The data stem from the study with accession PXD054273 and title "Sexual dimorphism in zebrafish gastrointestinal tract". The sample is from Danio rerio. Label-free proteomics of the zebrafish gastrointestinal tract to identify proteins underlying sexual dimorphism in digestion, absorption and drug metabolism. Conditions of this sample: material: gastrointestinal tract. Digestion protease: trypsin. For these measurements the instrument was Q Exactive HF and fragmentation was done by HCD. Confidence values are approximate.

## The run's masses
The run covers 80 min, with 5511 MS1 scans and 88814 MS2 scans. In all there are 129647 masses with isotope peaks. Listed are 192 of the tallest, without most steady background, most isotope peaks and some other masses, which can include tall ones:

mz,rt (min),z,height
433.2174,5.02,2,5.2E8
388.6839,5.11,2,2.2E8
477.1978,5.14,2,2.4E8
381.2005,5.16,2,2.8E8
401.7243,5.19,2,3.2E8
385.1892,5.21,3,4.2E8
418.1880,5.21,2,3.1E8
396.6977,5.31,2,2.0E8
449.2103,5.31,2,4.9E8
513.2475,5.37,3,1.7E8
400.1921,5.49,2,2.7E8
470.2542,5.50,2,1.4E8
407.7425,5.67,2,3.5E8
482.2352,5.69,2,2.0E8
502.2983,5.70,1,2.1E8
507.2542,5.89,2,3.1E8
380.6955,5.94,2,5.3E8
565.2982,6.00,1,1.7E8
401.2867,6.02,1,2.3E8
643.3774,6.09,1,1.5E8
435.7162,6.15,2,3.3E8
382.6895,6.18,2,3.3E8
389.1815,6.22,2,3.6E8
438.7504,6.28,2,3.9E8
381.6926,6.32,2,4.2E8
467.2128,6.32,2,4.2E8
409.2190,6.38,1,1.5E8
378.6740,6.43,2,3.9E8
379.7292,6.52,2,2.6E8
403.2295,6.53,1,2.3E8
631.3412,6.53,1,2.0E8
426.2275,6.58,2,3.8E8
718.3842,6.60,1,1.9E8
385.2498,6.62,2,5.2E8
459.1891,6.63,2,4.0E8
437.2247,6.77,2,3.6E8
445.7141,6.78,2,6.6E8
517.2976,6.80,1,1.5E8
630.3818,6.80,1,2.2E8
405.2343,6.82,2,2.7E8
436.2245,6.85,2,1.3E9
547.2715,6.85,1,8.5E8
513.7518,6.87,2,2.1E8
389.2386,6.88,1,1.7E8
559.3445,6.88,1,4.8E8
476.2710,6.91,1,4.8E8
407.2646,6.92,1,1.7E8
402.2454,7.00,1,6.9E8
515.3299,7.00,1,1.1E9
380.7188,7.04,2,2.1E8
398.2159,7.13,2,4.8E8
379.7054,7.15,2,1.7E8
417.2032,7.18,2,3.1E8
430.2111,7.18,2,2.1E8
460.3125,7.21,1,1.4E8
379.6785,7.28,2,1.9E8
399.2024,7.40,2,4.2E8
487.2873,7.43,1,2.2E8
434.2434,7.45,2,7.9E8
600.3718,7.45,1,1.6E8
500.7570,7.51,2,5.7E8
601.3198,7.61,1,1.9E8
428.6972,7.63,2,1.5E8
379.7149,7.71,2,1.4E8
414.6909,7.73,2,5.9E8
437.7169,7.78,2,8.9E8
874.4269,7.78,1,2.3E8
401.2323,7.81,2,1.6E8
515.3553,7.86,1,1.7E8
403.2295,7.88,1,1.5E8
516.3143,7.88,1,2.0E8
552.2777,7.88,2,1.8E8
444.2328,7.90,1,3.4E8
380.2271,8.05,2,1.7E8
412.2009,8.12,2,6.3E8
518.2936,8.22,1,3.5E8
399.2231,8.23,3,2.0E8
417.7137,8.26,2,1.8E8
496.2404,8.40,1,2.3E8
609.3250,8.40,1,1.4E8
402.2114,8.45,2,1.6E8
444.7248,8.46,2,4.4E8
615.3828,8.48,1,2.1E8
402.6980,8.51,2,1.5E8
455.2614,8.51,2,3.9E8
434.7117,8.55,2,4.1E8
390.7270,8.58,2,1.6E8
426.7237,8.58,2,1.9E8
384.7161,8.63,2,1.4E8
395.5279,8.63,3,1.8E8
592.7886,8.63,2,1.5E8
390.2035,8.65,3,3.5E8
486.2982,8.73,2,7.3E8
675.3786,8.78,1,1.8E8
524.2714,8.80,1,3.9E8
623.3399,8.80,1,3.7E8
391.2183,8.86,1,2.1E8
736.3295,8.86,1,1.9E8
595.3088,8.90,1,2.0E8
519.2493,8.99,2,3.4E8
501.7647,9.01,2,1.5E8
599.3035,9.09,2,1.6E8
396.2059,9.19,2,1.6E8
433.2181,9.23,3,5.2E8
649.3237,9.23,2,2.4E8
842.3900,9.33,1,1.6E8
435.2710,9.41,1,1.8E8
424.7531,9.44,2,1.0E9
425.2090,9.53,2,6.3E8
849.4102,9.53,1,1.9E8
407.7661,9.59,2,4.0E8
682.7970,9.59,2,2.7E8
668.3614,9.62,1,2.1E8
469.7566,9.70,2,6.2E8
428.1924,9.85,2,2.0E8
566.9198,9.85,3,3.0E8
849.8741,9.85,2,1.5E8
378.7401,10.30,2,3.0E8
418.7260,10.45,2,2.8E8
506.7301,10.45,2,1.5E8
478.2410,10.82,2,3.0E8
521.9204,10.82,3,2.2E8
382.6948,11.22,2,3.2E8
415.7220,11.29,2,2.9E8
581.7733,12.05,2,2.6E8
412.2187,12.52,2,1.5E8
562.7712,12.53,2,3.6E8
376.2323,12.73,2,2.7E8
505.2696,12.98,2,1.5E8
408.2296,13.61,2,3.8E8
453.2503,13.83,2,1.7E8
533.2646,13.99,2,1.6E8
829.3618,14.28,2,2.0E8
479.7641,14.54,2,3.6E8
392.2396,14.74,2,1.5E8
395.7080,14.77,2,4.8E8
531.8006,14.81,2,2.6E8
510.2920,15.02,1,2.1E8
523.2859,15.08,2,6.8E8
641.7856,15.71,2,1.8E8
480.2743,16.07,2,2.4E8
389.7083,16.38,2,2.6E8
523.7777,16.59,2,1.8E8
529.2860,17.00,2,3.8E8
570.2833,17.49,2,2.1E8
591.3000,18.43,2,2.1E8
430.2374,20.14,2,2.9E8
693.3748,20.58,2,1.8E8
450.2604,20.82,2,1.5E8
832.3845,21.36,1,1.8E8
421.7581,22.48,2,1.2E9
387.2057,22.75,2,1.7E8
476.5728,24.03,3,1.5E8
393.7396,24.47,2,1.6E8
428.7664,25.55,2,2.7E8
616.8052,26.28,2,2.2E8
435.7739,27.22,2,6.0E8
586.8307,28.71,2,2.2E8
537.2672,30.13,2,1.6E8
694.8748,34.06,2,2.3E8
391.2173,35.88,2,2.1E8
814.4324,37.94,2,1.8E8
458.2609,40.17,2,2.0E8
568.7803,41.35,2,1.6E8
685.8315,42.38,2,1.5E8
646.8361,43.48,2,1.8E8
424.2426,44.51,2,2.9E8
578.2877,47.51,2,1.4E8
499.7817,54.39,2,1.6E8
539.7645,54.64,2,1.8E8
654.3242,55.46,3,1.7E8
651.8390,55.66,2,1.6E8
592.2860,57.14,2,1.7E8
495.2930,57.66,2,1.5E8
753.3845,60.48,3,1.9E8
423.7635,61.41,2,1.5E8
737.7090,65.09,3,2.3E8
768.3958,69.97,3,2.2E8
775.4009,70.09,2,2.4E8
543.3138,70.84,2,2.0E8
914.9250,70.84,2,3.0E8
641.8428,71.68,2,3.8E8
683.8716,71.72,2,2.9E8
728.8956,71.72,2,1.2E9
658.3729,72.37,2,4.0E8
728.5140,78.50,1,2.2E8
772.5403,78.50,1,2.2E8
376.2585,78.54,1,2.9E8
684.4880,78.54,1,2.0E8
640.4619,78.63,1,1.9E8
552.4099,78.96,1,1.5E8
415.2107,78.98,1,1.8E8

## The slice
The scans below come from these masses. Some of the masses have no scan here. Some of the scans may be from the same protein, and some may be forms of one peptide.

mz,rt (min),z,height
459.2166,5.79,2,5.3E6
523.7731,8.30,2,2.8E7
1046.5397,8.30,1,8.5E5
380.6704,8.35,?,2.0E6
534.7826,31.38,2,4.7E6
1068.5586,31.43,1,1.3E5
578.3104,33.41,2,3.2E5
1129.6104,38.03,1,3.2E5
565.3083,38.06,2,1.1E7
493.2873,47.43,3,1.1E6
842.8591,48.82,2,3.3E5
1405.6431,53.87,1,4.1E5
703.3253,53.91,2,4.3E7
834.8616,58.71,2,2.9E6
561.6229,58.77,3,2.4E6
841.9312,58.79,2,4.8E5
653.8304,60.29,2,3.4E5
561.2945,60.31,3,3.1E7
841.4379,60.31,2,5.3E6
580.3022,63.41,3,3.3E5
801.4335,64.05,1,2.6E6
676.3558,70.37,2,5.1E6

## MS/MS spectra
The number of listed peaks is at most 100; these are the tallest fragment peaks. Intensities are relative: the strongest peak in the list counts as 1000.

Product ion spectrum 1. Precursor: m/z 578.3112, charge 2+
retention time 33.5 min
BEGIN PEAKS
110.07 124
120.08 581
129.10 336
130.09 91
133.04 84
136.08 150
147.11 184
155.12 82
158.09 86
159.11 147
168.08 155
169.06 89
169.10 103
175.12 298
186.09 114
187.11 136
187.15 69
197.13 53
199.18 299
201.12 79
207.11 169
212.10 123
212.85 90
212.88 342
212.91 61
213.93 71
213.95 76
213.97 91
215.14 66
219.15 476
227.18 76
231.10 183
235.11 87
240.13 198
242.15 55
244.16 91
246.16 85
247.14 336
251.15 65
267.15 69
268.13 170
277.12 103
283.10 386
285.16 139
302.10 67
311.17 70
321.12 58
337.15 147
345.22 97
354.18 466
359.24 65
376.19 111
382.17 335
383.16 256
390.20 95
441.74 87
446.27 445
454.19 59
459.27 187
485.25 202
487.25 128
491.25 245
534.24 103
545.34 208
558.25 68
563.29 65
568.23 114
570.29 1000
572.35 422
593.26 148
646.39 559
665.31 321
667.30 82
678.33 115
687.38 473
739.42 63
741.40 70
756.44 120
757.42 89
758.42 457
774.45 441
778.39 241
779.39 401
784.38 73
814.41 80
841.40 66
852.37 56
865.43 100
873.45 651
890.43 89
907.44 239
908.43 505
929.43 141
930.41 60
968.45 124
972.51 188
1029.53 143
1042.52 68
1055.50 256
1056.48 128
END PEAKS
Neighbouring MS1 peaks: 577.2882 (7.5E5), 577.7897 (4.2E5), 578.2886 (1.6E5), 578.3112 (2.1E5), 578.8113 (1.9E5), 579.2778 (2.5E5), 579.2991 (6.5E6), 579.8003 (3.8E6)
Proposed sequence: [Gln->pyro-Glu]-QGNVQTVSLAR
Estimated confidence: 99%
Alternative assignments: nothing close
From: a variant or close relative of Metalloendopeptidase (c6ast3, A0AB32TRG5)
Fragment matches: y(1) +R = 175.12, y(2) +A = 246.16, y(3) +L = 359.24, y(4) +S = 446.27, y(5) +V = 545.34, y(6) +T = 646.39, y(7) +Q = 774.45, b(2) +[Gln->pyro-Glu]-QG = 169.06, b(3) +N = 283.10, b(4) +V = 382.17, y(1)-NH3 = 158.09, y(7)-H2O = 756.44, y(7)-NH3 = 757.42, b(6)-H2O = 593.26, a(4) = 354.18
Likely co-fragmented peptide: QGVDADINGLR, 2+, precursor 579.30. Ions: b(2) = 186.09, b(3) = 285.16, y(3) = 345.22, y(4) = 459.27, y(5) = 572.35, y(6) = 687.38, y(7) = 758.42, y(8) = 873.45, y(9) = 972.51, y(10) = 1029.53

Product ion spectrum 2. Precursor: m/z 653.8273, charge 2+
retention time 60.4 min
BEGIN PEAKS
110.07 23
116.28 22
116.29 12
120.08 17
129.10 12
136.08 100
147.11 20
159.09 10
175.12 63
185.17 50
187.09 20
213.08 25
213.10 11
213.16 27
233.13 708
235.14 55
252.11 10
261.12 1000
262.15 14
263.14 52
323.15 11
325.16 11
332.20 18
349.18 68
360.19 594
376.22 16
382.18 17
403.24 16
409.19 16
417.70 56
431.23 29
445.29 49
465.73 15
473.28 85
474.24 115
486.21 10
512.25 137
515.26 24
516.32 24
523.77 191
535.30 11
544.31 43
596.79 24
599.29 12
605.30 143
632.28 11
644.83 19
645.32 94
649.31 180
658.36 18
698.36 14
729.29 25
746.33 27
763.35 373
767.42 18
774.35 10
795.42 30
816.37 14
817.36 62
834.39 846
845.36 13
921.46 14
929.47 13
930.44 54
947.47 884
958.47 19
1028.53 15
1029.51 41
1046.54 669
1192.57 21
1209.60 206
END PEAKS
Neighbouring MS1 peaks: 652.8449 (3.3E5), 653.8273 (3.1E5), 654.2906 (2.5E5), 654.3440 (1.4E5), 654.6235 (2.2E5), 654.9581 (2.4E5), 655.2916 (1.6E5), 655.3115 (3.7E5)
Proposed sequence: PYVIANHYSSR
Estimated confidence: 90%
Alternative assignments: nothing close
From: Metalloendopeptidase (c6ast3, A0AB32TRG5)
Fragment matches: y(1) +R = 175.12, y(2) +S = 262.15, y(3) +S = 349.18, y(4) +Y = 512.25, y(5) +H = 649.31, y(5)(2+) = 325.16, y(6) +N = 763.35, y(6)(2+) = 382.18, y(7) +A = 834.39, y(7)(2+) = 417.70, y(8) +I = 947.47, y(8)(2+) = 474.24, y(9) +V = 1046.54, y(9)(2+) = 523.77, y(10) +Y = 1209.60, y(10)(2+) = 605.30, b(2) +PY = 261.12, b(3) +V = 360.19, b(4) +I = 473.28, b(5) +A = 544.31, b(6) +N = 658.36, b(7) +H = 795.42, y(5)-NH3 = 632.28, y(6)-NH3 = 746.33, y(7)-H2O = 816.37, y(7)-NH3 = 817.36, y(7)-NH3(2+) = 409.19, y(8)-H2O = 929.47, y(8)-NH3 = 930.44, y(8)-NH3(2+) = 465.73, y(9)-H2O = 1028.53, y(9)-NH3 = 1029.51, y(9)-NH3(2+) = 515.26, y(10)-NH3 = 1192.57, y(10)-NH3(2+) = 596.79, a(2) = 233.13, a(3) = 332.20, a(5) = 516.32, a(7) = 767.42, parent-H2O(2+) = 644.83, parent-NH3(2+) = 645.32, int. VI-CO = 185.17, int. VI = 213.16, int. YV-CO = 235.14, int. NH = 252.11, int. YV = 263.14, int. ANH = 323.15, int. YVI = 376.22, int. ANHY = 486.21, H immonium = 110.07, Y immonium = 136.08

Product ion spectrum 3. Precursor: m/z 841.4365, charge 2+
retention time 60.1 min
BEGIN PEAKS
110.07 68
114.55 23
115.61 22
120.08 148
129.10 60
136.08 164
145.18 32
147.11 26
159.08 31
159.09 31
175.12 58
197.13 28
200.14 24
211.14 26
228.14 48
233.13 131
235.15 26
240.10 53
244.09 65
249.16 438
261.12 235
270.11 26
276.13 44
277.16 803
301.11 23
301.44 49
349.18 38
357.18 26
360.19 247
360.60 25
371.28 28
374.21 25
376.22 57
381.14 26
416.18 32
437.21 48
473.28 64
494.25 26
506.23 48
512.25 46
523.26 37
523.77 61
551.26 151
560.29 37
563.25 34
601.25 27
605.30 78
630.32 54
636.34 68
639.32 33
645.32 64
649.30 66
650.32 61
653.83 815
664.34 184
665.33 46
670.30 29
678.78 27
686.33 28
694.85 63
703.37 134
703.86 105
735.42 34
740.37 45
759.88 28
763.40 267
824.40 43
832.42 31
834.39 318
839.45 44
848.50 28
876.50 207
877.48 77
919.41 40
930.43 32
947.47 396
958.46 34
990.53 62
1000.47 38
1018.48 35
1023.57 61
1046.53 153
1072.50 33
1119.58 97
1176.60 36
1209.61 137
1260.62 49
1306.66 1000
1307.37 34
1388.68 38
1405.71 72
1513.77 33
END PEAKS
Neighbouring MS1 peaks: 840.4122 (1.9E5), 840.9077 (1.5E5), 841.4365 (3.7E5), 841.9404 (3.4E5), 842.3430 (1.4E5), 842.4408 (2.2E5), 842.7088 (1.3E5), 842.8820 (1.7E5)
Relative to scan 2, the neutral mass is about 375.22 Da heavier. The two peak together, so the shorter may have broken off the longer in the ion source. The peaks in common include scan 2's y(4), y(5), y(7), y(8), y(9), y(9)(2+), y(10) and y(10)(2+). Shifted by that mass: that scan's b(2) to 636.34 (b(5) here), b(3) to 735.42 (b(6) here), b(4) to 848.50 (b(7) here).
Proposed sequence: IYVPYVIANHYSSR
Estimated confidence: 99%
Alternative assignments: nothing close
From: Metalloendopeptidase (c6ast3, A0AB32TRG5)
Fragment matches: y(1) +R = 175.12, y(3) +SS = 349.18, y(4) +Y = 512.25, y(5) +H = 649.30, y(7) +AN = 834.39, y(8) +I = 947.47, y(9) +V = 1046.53, y(9)(2+) = 523.77, y(10) +Y = 1209.61, y(10)(2+) = 605.30, y(11) +P = 1306.66, y(11)(2+) = 653.83, y(12) +V = 1405.71, y(12)(2+) = 703.37, b(2) +IY = 277.16, b(3) +V = 376.22, b(4) +P = 473.28, b(5) +Y = 636.34, b(6) +V = 735.42, b(7) +I = 848.50, y(8)-NH3 = 930.43, y(11)-NH3(2+) = 645.32, y(12)-NH3 = 1388.68, y(12)-NH3(2+) = 694.85, a(2) = 249.16, int. VP = 197.13, int. PY-CO = 233.13, int. PY = 261.12, int. YVP = 360.19, int. YVPY = 523.26, H immonium = 110.07, Y immonium = 136.08

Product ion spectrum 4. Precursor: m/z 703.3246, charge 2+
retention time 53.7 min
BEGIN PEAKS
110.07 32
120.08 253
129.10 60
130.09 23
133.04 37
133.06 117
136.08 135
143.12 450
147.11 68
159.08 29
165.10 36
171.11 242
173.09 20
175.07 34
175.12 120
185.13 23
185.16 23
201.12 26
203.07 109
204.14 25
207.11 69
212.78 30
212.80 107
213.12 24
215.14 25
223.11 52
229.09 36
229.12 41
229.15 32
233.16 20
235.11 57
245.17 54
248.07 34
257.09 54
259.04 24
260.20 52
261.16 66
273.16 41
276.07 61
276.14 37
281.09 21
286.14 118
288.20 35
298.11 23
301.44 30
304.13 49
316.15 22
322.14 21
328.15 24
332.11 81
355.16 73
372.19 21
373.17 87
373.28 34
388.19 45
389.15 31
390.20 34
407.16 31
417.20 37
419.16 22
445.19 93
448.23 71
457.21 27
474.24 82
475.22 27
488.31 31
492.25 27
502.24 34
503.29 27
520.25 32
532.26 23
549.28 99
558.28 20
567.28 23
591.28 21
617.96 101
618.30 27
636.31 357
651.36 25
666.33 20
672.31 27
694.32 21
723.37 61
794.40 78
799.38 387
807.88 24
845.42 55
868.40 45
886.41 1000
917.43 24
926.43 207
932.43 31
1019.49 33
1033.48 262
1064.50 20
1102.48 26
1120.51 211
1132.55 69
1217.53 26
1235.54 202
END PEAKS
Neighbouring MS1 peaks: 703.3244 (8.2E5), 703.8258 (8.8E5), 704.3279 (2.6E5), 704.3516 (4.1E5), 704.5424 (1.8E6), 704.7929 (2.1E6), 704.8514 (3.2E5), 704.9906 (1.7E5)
Proposed sequence: GLDSFSYSTC[Carbamidomethyl]IR
Estimated confidence: 99%
Alternative assignments: nothing close
From: Metalloendopeptidase (c6ast3, A0AB32TRG5)
Fragment matches: y(1) +R = 175.12, y(2) +I = 288.20, y(3) +C[Carbamidomethyl] = 448.23, y(4) +T = 549.28, y(5) +S = 636.31, y(6) +Y = 799.38, y(7) +S = 886.41, y(8) +F = 1033.48, y(9) +S = 1120.51, y(10) +D = 1235.54, b(2) +GL = 171.11, b(3) +D = 286.14, b(4) +S = 373.17, b(5) +F = 520.25, y(4)-NH3 = 532.26, y(5)-H2O = 618.30, y(7)-H2O = 868.40, y(10)-H2O = 1217.53, b(4)-H2O = 355.16, b(5)-H2O = 502.24, a(2) = 143.12, a(5) = 492.25, parent-H2O(2+) = 694.32, int. DS-CO = 175.07, int. LD-CO = 201.12, int. DS = 203.07, int. SF-CO = 207.11, int. LD = 229.12, int. SF = 235.11, F immonium = 120.08, C(cam) immonium = 133.04, Y immonium = 136.08

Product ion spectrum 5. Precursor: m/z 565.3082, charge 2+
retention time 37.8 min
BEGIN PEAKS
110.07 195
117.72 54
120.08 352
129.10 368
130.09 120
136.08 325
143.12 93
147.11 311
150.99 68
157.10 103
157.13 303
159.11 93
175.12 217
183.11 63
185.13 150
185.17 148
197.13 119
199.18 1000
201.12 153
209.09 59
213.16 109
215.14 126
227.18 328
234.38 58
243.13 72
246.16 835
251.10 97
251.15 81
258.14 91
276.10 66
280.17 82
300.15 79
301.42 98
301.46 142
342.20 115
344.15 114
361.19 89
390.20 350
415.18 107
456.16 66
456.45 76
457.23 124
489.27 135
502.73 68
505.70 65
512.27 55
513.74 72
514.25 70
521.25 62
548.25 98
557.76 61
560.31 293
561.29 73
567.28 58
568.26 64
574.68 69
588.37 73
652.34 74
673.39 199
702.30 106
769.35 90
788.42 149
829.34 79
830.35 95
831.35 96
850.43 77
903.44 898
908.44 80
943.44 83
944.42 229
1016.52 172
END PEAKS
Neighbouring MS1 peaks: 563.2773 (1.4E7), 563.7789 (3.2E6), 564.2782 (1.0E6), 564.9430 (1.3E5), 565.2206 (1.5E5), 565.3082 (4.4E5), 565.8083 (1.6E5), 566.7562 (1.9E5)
Proposed sequence: LLDDIAVNEK
Estimated confidence: 99%
Alternative assignments: nothing close
From: Metalloendopeptidase (c6ast3, A0AB32TRG5)
Fragment matches: y(1) +K = 147.11, y(3) +NE = 390.20, y(4) +V = 489.27, y(5) +A = 560.31, y(6) +I = 673.39, y(7) +D = 788.42, y(8) +D = 903.44, y(9) +L = 1016.52, b(2) +LL = 227.18, b(3) +D = 342.20, b(4) +D = 457.23, y(1)-H2O = 129.10, y(1)-NH3 = 130.09, y(2)-H2O = 258.14, a(2) = 199.18, int. DIA = 300.15, int. LDD = 344.15

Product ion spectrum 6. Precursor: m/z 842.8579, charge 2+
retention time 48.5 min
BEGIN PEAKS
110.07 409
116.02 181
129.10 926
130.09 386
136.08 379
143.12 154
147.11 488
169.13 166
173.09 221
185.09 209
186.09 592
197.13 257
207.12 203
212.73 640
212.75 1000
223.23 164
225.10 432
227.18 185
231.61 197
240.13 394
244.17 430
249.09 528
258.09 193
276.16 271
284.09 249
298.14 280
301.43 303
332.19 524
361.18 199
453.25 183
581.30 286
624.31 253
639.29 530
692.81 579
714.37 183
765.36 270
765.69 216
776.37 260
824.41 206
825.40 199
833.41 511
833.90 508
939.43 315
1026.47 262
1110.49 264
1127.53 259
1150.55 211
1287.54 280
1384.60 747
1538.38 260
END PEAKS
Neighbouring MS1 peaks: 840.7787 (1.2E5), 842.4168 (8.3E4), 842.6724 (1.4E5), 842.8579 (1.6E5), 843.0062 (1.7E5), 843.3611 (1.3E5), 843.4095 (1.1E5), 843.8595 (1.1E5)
Proposed sequence: NADPC[Carbamidomethyl]TSYGC[Carbamidomethyl]LW[Oxidation]PK
Estimated confidence: 70%
Alternative assignments: nothing close
From: Metalloendopeptidase (c6ast3, A0AB32TRG5), if the peptide is right
Fragment matches: y(1) +K = 147.11, y(2) +P = 244.17, y(6) = 776.37, y(7) +Y = 939.43, y(8) +S = 1026.47, y(9) +T = 1127.53, y(10) +C[Carbamidomethyl] = 1287.54, y(11) +P = 1384.60, y(11)(2+) = 692.81, b(2) +NA = 186.09, y(1)-H2O = 129.10, y(1)-NH3 = 130.09, y(9)-NH3 = 1110.49, b(3)-NH3 = 284.09, Y immonium = 136.08

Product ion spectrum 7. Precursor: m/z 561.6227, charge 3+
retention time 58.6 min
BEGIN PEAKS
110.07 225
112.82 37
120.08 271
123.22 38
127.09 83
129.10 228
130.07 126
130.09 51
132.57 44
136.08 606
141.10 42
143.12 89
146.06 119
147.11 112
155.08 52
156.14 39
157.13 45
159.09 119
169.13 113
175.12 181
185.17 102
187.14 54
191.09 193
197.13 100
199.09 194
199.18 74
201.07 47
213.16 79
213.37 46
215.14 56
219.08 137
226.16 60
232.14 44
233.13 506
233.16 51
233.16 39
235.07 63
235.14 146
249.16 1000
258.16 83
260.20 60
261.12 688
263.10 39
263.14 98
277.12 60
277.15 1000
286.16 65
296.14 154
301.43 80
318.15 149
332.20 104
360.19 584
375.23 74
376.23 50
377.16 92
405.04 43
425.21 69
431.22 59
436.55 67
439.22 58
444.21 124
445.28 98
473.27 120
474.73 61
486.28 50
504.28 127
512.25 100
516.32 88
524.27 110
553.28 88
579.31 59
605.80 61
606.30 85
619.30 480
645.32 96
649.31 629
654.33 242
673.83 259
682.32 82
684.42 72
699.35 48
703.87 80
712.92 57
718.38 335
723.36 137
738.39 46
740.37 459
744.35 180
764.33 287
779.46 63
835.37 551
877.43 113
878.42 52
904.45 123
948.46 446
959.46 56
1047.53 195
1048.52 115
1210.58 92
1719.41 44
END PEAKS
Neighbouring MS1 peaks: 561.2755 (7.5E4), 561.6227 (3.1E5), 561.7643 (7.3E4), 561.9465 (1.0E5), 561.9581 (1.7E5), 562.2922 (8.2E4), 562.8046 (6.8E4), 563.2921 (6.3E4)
Relative to scan 3, this peptide measures about 0.99 Da heavier. The peaks in common include that scan's b(2), b(3), b(4), y(1), y(4) and y(5). Moved by the same mass, divided by the ion's charge: that scan's y(7) to 835.37, y(8) to 948.46, y(9) to 1047.53, y(9)(2+) to 524.27, y(10) to 1210.58.
Proposed sequence: IYVPYVIAN[Deamidated]HYSSR
Estimated confidence: 99%
Alternative assignments: nothing close
From: Metalloendopeptidase (c6ast3, A0AB32TRG5)
Fragment matches: y(1) +R = 175.12, y(4) +YSS = 512.25, y(5) +H = 649.31, y(6) +N[Deamidated] = 764.33, y(7) +A = 835.37, y(8) +I = 948.46, y(8)(2+) = 474.73, y(9) +V = 1047.53, y(9)(2+) = 524.27, y(10) +Y = 1210.58, y(10)(2+) = 605.80, y(11)(2+) +P = 654.33, y(11)(3+) = 436.55, y(12)(2+) +V = 703.87, b(2) +IY = 277.15, b(3) +V = 376.23, b(4) +P = 473.27, y(11)-H2O(2+) = 645.32, a(2) = 249.16, a(4) = 445.28, int. YVP = 360.19, H immonium = 110.07, Y immonium = 136.08, y(10)(2+) isotope = 606.30

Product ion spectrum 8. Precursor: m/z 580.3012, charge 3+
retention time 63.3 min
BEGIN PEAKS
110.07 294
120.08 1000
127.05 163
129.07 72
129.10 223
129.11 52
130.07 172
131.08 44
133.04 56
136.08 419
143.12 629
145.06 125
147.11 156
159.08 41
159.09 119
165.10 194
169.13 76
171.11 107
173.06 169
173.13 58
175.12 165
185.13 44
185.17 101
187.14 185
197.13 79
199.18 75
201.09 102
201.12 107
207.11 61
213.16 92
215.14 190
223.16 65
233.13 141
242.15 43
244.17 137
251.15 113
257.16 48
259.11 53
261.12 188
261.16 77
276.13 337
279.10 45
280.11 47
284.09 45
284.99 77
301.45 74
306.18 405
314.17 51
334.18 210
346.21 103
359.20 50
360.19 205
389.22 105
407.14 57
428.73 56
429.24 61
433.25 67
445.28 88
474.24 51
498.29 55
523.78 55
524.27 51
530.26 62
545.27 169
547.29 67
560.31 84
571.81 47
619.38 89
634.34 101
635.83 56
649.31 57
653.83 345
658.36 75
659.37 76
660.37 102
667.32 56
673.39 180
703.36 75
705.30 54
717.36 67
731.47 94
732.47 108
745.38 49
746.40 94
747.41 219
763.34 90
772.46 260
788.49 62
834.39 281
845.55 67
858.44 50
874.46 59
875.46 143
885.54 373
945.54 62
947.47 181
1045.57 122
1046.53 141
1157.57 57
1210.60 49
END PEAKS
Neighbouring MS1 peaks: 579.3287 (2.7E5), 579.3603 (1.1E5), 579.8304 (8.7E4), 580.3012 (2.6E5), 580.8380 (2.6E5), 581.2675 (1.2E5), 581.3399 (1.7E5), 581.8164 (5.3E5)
Against scan 3, this peptide measures about 57.02 Da heavier. Recurring here: scan 3's y(1), y(5), y(7), y(8), y(9), y(9)(2+), y(11)(2+) and y(12)(2+). Moved by the same mass: scan 3's b(2) to 334.18, b(3) to 433.25.
Proposed sequence: [Carbamidomethyl]-IYVPYVIANHYSSR
Estimated confidence: 85%
Alternative assignments: nothing close
From: Metalloendopeptidase (c6ast3, A0AB32TRG5)
Fragment matches: y(1) +R = 175.12, y(5) = 649.31, y(6) +N = 763.34, y(7) +A = 834.39, y(8) +I = 947.47, y(8)(2+) = 474.24, y(9) +V = 1046.53, y(9)(2+) = 523.78, y(11)(2+) +PY = 653.83, y(12)(2+) +V = 703.36, b(1) +[Carbamidomethyl]-I = 171.11, b(2) +Y = 334.18, b(3) +V = 433.25, a(1) = 143.12, a(2) = 306.18, int. YVP = 360.19, int. PYVIAN = 658.36, H immonium = 110.07, R immonium = 129.11, Y immonium = 136.08

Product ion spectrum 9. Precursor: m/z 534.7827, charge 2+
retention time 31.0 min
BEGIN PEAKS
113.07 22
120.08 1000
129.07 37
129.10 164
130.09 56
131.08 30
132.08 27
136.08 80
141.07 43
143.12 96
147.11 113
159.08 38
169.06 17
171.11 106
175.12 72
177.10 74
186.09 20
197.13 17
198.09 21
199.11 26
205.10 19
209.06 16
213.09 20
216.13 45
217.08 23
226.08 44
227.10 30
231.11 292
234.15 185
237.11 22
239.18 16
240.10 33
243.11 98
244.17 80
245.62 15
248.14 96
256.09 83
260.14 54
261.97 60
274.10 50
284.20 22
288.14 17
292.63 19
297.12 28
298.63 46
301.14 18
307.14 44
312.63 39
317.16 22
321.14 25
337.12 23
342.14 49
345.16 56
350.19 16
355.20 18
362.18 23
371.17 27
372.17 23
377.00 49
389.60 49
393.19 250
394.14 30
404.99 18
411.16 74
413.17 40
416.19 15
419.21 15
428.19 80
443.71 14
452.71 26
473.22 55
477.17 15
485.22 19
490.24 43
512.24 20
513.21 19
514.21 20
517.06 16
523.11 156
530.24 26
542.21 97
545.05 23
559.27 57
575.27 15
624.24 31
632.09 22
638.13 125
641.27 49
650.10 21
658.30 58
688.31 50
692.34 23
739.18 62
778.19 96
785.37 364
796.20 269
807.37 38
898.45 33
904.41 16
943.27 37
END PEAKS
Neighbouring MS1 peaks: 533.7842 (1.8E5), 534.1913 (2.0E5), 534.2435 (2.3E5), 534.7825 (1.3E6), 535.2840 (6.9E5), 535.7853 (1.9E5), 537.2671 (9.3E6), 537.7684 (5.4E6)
Proposed sequence: GIIPEADEPK
Estimated confidence: 99%
Alternative assignments: nothing close
From: Metalloendopeptidase (c6ast3, A0AB32TRG5)
Fragment matches: y(1) +K = 147.11, y(2) +P = 244.17, y(5) +ADE = 559.27, y(6) +E = 688.31, y(7) +P = 785.37, y(7)(2+) = 393.19, y(8) +I = 898.45, b(2) +GI = 171.11, b(3) +I = 284.20, y(1)-H2O = 129.10, y(1)-NH3 = 130.09, y(3)-H2O = 355.20, a(2) = 143.12

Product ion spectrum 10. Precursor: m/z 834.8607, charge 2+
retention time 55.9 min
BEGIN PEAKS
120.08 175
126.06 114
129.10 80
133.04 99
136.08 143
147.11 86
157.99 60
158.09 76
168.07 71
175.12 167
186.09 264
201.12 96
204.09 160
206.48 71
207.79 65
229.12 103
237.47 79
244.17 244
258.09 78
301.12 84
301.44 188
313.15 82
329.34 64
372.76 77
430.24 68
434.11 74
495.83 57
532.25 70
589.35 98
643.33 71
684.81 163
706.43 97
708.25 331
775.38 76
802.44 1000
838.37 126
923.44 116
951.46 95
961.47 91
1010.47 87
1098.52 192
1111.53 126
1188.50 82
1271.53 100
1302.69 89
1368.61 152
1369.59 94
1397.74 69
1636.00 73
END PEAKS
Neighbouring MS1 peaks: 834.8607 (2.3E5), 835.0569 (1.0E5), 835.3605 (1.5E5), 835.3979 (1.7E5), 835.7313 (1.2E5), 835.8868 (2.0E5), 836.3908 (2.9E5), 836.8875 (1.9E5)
Proposed sequence: NADPC[Carbamidomethyl]TSYGC[Carbamidomethyl]LWPK
Estimated confidence: 99%
Alternative assignments: nothing close
From: Metalloendopeptidase (c6ast3, A0AB32TRG5)
Fragment matches: y(1) +K = 147.11, y(2) +P = 244.17, y(3) +W = 430.24, y(7) = 923.44, y(8) +S = 1010.47, y(9) +T = 1111.53, y(10) +C[Carbamidomethyl] = 1271.53, y(11) +P = 1368.61, y(11)(2+) = 684.81, b(2) +NA = 186.09, b(3) +D = 301.12, y(1)-H2O = 129.10, a(2) = 158.09, C(cam) immonium = 133.04, Y immonium = 136.08

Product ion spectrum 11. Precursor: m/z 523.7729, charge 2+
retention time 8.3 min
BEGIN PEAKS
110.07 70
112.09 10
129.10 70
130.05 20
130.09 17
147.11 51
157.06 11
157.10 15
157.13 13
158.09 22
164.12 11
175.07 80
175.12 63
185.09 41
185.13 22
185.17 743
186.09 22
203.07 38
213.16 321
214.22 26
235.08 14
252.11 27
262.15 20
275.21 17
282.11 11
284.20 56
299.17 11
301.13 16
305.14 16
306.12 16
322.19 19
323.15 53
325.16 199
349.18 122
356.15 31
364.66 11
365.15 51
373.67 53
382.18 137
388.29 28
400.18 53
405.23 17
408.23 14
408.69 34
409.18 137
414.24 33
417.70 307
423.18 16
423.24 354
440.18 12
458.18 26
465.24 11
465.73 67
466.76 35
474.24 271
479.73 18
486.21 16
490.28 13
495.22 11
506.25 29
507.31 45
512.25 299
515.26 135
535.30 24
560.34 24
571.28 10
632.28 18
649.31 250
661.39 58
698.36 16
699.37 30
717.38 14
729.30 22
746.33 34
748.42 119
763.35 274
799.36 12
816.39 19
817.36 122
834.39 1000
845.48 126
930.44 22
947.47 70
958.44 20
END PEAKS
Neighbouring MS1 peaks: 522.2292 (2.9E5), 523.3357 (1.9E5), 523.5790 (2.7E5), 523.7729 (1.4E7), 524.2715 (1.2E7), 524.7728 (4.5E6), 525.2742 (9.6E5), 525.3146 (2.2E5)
Compared with scan 2, the neutral mass is about 260.11 Da lighter. The peaks in common include that scan's y(5), y(5)(2+), y(6), y(6)(2+), y(7), y(7)(2+), y(8) and y(8)(2+). Shifted by that mass: that scan's b(5) to 284.20 (b(3) here), b(7) to 535.30 (b(5) here).
Proposed sequence: VIANHYSSR
Estimated confidence: 99%
Alternative assignments: nothing close
From: Metalloendopeptidase (c6ast3, A0AB32TRG5)
Fragment matches: y(1) +R = 175.12, y(2) +S = 262.15, y(3) +S = 349.18, y(4) +Y = 512.25, y(5) +H = 649.31, y(5)(2+) = 325.16, y(6) +N = 763.35, y(6)(2+) = 382.18, y(7) +A = 834.39, y(7)(2+) = 417.70, y(8) +I = 947.47, y(8)(2+) = 474.24, b(2) +VI = 213.16, b(3) +A = 284.20, b(5) +NH = 535.30, b(6) +Y = 698.36, y(1)-NH3 = 158.09, y(4)-NH3 = 495.22, y(5)-NH3 = 632.28, y(6)-NH3 = 746.33, y(6)-NH3(2+) = 373.67, y(7)-NH3 = 817.36, y(7)-H2O(2+) = 408.69, y(7)-NH3(2+) = 409.18, y(8)-NH3 = 930.44, y(8)-H2O(2+) = 465.24, y(8)-NH3(2+) = 465.73, a(2) = 185.17, a(5) = 507.31, parent-NH3(2+) = 515.26, int. SS-H2O = 157.06, int. IA-CO = 157.13, int. SS = 175.07, int. IA = 185.13, int. AN = 186.09, int. NH = 252.11, int. IAN = 299.17, int. HY = 301.13, int. ANH = 323.15, int. ANHY = 486.21, H immonium = 110.07, R-NH3 immonium = 112.09

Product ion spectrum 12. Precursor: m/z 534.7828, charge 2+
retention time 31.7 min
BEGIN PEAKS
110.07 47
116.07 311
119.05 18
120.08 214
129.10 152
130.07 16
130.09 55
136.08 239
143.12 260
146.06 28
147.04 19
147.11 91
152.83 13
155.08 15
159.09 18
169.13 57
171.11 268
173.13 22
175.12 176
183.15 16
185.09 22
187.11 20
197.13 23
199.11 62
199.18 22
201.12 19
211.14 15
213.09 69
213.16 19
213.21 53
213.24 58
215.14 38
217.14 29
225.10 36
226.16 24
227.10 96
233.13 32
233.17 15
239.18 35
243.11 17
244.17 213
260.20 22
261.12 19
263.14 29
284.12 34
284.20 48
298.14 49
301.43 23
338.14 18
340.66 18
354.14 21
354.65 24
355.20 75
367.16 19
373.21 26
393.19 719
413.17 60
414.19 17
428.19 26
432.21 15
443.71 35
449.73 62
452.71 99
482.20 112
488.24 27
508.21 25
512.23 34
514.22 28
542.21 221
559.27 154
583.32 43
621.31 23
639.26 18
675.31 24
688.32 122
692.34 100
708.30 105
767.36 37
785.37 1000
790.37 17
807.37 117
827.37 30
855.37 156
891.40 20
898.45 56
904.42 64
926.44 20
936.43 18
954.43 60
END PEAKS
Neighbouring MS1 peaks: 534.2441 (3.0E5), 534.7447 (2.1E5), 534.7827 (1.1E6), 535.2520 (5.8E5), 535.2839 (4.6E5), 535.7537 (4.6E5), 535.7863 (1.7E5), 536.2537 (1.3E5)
The same precursor as scan 9. The peaks in common include scan 9's b(3), y(1), y(2), y(5), y(6), y(7), y(7)(2+) and y(8).
Proposed sequence: GIIPEADEPK
Estimated confidence: 99%
Alternative assignments: nothing close
From: Metalloendopeptidase (c6ast3, A0AB32TRG5)
Fragment matches: y(1) +K = 147.11, y(2) +P = 244.17, y(3) +E = 373.21, y(4) +D = 488.24, y(5) +A = 559.27, y(6) +E = 688.32, y(7) +P = 785.37, y(7)(2+) = 393.19, y(8) +I = 898.45, y(8)(2+) = 449.73, b(2) +GI = 171.11, b(3) +I = 284.20, y(1)-H2O = 129.10, y(1)-NH3 = 130.09, y(2)-H2O = 226.16, y(3)-H2O = 355.20, y(7)-H2O = 767.36, a(2) = 143.12, int. IP-CO = 183.15, int. PE-CO = 199.11, int. IP = 211.14, int. PE = 227.10, int. PEA = 298.14, int. PEAD = 413.17, int. PEADE = 542.21, int. PEADEP = 639.26

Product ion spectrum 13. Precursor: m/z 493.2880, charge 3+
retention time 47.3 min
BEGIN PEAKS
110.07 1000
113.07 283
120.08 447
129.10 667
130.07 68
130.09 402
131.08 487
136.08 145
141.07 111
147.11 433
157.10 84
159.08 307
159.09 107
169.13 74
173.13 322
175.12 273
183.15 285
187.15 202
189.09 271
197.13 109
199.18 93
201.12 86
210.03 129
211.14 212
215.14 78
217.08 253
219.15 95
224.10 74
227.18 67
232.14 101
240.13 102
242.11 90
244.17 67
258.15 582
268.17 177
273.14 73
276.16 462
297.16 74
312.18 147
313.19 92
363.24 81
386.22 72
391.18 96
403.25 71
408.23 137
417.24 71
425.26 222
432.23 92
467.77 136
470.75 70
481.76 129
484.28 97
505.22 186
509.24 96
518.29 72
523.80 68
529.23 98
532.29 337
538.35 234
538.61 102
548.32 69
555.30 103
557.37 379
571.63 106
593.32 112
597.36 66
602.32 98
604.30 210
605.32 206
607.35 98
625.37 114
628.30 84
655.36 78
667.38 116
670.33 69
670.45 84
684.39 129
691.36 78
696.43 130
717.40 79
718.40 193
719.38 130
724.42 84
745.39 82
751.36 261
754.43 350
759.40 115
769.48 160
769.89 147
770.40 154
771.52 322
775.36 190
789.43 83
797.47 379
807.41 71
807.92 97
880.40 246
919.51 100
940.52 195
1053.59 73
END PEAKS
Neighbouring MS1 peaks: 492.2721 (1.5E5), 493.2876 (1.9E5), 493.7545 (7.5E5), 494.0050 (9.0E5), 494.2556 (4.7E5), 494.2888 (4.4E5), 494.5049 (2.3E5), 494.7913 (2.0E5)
Proposed sequence: KPAQLSVSELLHR
Estimated confidence: 99%
Alternative assignments: nothing close
From: Metalloendopeptidase (c6ast3, A0AB32TRG5)
Fragment matches: y(1) +R = 175.12, y(2) +H = 312.18, y(3) +L = 425.26, y(4) +L = 538.35, y(5) +E = 667.38, y(6) +S = 754.43, b(6) = 625.37, b(6)(2+) = 313.19, b(7) +V = 724.42, b(9) +SE = 940.52, b(10) +L = 1053.59, b(4)-NH3 = 408.23, b(6)-H2O = 607.35, b(10)-H2O(2+) = 518.29, H immonium = 110.07

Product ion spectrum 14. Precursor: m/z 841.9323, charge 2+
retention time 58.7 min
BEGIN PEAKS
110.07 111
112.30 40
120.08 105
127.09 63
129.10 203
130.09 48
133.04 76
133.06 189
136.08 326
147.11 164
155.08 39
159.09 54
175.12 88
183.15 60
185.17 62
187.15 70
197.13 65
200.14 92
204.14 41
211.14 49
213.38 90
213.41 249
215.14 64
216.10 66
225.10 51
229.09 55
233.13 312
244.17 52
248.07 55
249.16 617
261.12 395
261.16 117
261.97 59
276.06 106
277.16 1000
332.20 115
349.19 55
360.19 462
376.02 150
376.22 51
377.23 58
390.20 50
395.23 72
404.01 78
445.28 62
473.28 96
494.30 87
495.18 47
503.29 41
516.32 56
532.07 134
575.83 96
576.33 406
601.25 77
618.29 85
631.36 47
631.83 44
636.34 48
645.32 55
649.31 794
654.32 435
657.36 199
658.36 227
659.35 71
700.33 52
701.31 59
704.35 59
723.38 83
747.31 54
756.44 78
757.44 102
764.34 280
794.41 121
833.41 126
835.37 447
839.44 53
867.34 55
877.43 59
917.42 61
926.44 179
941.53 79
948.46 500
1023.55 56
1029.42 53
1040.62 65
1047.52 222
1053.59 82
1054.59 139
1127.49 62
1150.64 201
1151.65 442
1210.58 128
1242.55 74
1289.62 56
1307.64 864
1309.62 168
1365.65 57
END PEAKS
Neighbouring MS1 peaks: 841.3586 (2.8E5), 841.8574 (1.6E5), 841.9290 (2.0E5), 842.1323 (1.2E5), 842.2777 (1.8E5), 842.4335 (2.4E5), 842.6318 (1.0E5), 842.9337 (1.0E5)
The same neutral mass as scan 7, at another charge and at about the same time. Recurring here: that scan's y(1), y(5), y(6), y(7), y(8), y(9), y(10) and y(11)(2+).
Proposed sequence: IYVPYVIAN[Deamidated]HYSSR
Estimated confidence: 99%
Alternative assignments: nothing close
From: Metalloendopeptidase (c6ast3, A0AB32TRG5)
Fragment matches: y(1) +R = 175.12, y(3) +SS = 349.19, y(5) +HY = 649.31, y(6) +N[Deamidated] = 764.34, y(7) +A = 835.37, y(8) +I = 948.46, y(9) +V = 1047.52, y(10) +Y = 1210.58, y(11) +P = 1307.64, y(11)(2+) = 654.32, b(2) +IY = 277.16, b(3) +V = 376.22, b(4) +P = 473.28, b(5) +Y = 636.34, y(6)-NH3 = 747.31, y(11)-H2O = 1289.62, y(11)-H2O(2+) = 645.32, a(2) = 249.16, parent-NH3(2+) = 833.41, int. VP = 197.13, int. PY-CO = 233.13, int. PY = 261.12, int. YVP = 360.19, H immonium = 110.07, Y immonium = 136.08

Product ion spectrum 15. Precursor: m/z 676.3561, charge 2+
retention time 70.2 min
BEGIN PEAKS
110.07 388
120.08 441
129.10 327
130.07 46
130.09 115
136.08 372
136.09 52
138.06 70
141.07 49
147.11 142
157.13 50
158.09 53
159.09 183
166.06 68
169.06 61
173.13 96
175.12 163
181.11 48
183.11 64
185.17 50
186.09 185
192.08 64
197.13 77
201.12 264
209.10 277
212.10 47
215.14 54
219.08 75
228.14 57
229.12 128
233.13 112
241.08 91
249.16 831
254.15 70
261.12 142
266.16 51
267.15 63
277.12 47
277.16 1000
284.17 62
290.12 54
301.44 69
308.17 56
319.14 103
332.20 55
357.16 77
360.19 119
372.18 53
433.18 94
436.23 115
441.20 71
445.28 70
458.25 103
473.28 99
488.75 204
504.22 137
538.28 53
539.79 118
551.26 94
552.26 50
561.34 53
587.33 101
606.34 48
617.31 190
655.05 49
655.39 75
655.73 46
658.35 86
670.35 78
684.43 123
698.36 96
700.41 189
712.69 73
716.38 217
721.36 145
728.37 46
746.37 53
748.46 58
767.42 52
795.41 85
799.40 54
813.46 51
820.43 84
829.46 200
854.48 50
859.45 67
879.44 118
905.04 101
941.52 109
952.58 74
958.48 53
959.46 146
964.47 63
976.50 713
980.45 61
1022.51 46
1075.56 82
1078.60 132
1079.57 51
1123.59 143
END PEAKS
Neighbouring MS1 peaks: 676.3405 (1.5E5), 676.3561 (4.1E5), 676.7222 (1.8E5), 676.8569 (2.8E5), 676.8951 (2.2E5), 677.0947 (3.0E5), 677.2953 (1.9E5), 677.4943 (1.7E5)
Relative to scan 3, the neutral mass is about 330.16 Da lighter. The peaks in common include scan 3's b(2) and b(4). Moved by the same mass: scan 3's y(5) to 319.14 (y(2) here), y(7) to 504.22 (y(4) here), y(8) to 617.31 (y(5) here), y(9) to 716.38 (y(6) here), y(10) to 879.44 (y(7) here).
Proposed sequence: IYVPYVIANHY
Estimated confidence: 99%
Alternative assignments: nothing close
From: Metalloendopeptidase (c6ast3, A0AB32TRG5)
Fragment matches: y(2) +HY = 319.14, y(3) +N = 433.18, y(4) +A = 504.22, y(5) +I = 617.31, y(6) +V = 716.38, y(7) +Y = 879.44, y(8) +P = 976.50, y(8)(2+) = 488.75, y(9) +V = 1075.56, y(9)(2+) = 538.28, b(2) +IY = 277.16, b(4) +VP = 473.28, y(8)-NH3 = 959.46, a(2) = 249.16, int. YVP = 360.19, int. IANH = 436.23, H immonium = 110.07, Y immonium = 136.08

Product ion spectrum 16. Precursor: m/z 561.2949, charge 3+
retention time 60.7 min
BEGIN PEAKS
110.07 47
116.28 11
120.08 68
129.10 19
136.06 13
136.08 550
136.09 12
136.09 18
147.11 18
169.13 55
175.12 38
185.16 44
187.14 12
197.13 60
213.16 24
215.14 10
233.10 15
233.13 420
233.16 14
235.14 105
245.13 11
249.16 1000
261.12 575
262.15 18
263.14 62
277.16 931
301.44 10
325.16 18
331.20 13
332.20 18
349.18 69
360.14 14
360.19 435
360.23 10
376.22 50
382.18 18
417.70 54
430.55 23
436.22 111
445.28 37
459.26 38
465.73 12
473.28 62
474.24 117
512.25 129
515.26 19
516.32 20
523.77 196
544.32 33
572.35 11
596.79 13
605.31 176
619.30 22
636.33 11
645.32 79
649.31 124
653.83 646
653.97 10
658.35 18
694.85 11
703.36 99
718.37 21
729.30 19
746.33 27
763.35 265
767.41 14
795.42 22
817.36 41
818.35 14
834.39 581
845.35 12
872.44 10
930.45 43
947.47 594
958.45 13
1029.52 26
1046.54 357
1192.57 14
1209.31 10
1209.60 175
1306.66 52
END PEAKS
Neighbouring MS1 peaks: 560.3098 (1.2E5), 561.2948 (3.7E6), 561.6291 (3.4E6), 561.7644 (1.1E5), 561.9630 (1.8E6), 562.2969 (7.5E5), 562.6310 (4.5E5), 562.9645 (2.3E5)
The same neutral mass as scan 3, at another charge. The peaks in common include scan 3's y(8), y(9), y(9)(2+), y(10), y(10)(2+), y(11), y(11)(2+) and y(12)(2+).
Proposed sequence: IYVPYVIANHYSSR
Estimated confidence: 99%
Alternative assignments: nothing close
From: Metalloendopeptidase (c6ast3, A0AB32TRG5)
Fragment matches: y(1) +R = 175.12, y(2) +S = 262.15, y(3) +S = 349.18, y(4) +Y = 512.25, y(5) +H = 649.31, y(5)(2+) = 325.16, y(6) +N = 763.35, y(6)(2+) = 382.18, y(7) +A = 834.39, y(7)(2+) = 417.70, y(8) +I = 947.47, y(8)(2+) = 474.24, y(9) +V = 1046.54, y(9)(2+) = 523.77, y(10) +Y = 1209.60, y(10)(2+) = 605.31, y(11) +P = 1306.66, y(11)(2+) = 653.83, y(11)(3+) = 436.22, y(12)(2+) +V = 703.36, b(2) +IY = 277.16, b(3) +V = 376.22, b(4) +P = 473.28, y(2)-NH3 = 245.13, y(6)-NH3 = 746.33, y(7)-NH3 = 817.36, y(8)-NH3 = 930.45, y(8)-NH3(2+) = 465.73, y(9)-NH3 = 1029.52, y(9)-NH3(2+) = 515.26, y(10)-NH3 = 1192.57, y(10)-NH3(2+) = 596.79, y(11)-NH3(2+) = 645.32, y(12)-NH3(2+) = 694.85, b(11)-H2O(2+) = 658.35, a(2) = 249.16, a(4) = 445.28, int. VP-CO = 169.13, int. VI-CO = 185.16, int. VP = 197.13, int. VI = 213.16, int. PY-CO = 233.13, int. YV-CO = 235.14, int. PY = 261.12, int. YV = 263.14, int. YVP = 360.19, int. VPYV = 459.26, int. PYVIA = 544.32, H immonium = 110.07, Y immonium = 136.08

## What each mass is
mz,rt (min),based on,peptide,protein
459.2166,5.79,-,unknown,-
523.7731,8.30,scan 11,VIANHYSSR,c6ast3
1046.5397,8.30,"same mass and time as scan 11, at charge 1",VIANHYSSR,c6ast3
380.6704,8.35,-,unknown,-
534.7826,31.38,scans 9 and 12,GIIPEADEPK,c6ast3
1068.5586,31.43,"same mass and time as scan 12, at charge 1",GIIPEADEPK,c6ast3
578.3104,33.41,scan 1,[Gln->pyro-Glu]-QGNVQTVSLAR,a variant or close relative of c6ast3
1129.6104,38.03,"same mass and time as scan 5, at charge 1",LLDDIAVNEK,c6ast3
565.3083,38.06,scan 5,LLDDIAVNEK,c6ast3
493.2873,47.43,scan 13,KPAQLSVSELLHR,c6ast3
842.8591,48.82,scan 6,NADPC[Carbamidomethyl]TSYGC[Carbamidomethyl]LW[Oxidation]PK (uncertain),"c6ast3, if the peptide is right"
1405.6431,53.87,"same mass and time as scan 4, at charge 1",GLDSFSYSTC[Carbamidomethyl]IR,c6ast3
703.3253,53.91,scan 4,GLDSFSYSTC[Carbamidomethyl]IR,c6ast3
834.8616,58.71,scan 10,NADPC[Carbamidomethyl]TSYGC[Carbamidomethyl]LWPK,c6ast3
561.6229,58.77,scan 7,IYVPYVIAN[Deamidated]HYSSR,c6ast3
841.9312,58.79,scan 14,IYVPYVIAN[Deamidated]HYSSR,c6ast3
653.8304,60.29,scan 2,PYVIANHYSSR,c6ast3
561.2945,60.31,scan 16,IYVPYVIANHYSSR,c6ast3
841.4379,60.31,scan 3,IYVPYVIANHYSSR,c6ast3
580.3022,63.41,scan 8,[Carbamidomethyl]-IYVPYVIANHYSSR,c6ast3
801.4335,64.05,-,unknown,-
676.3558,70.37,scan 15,IYVPYVIANHY,c6ast3

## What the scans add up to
- Scans 1, 2, 3, 4, 5, 7, 8, 9, 10, 11, 12, 13, 14, 15 and 16: 10 peptides of Metalloendopeptidase (c6ast3, A0AB32TRG5) or of its close relatives. Scan 6 may belong here too.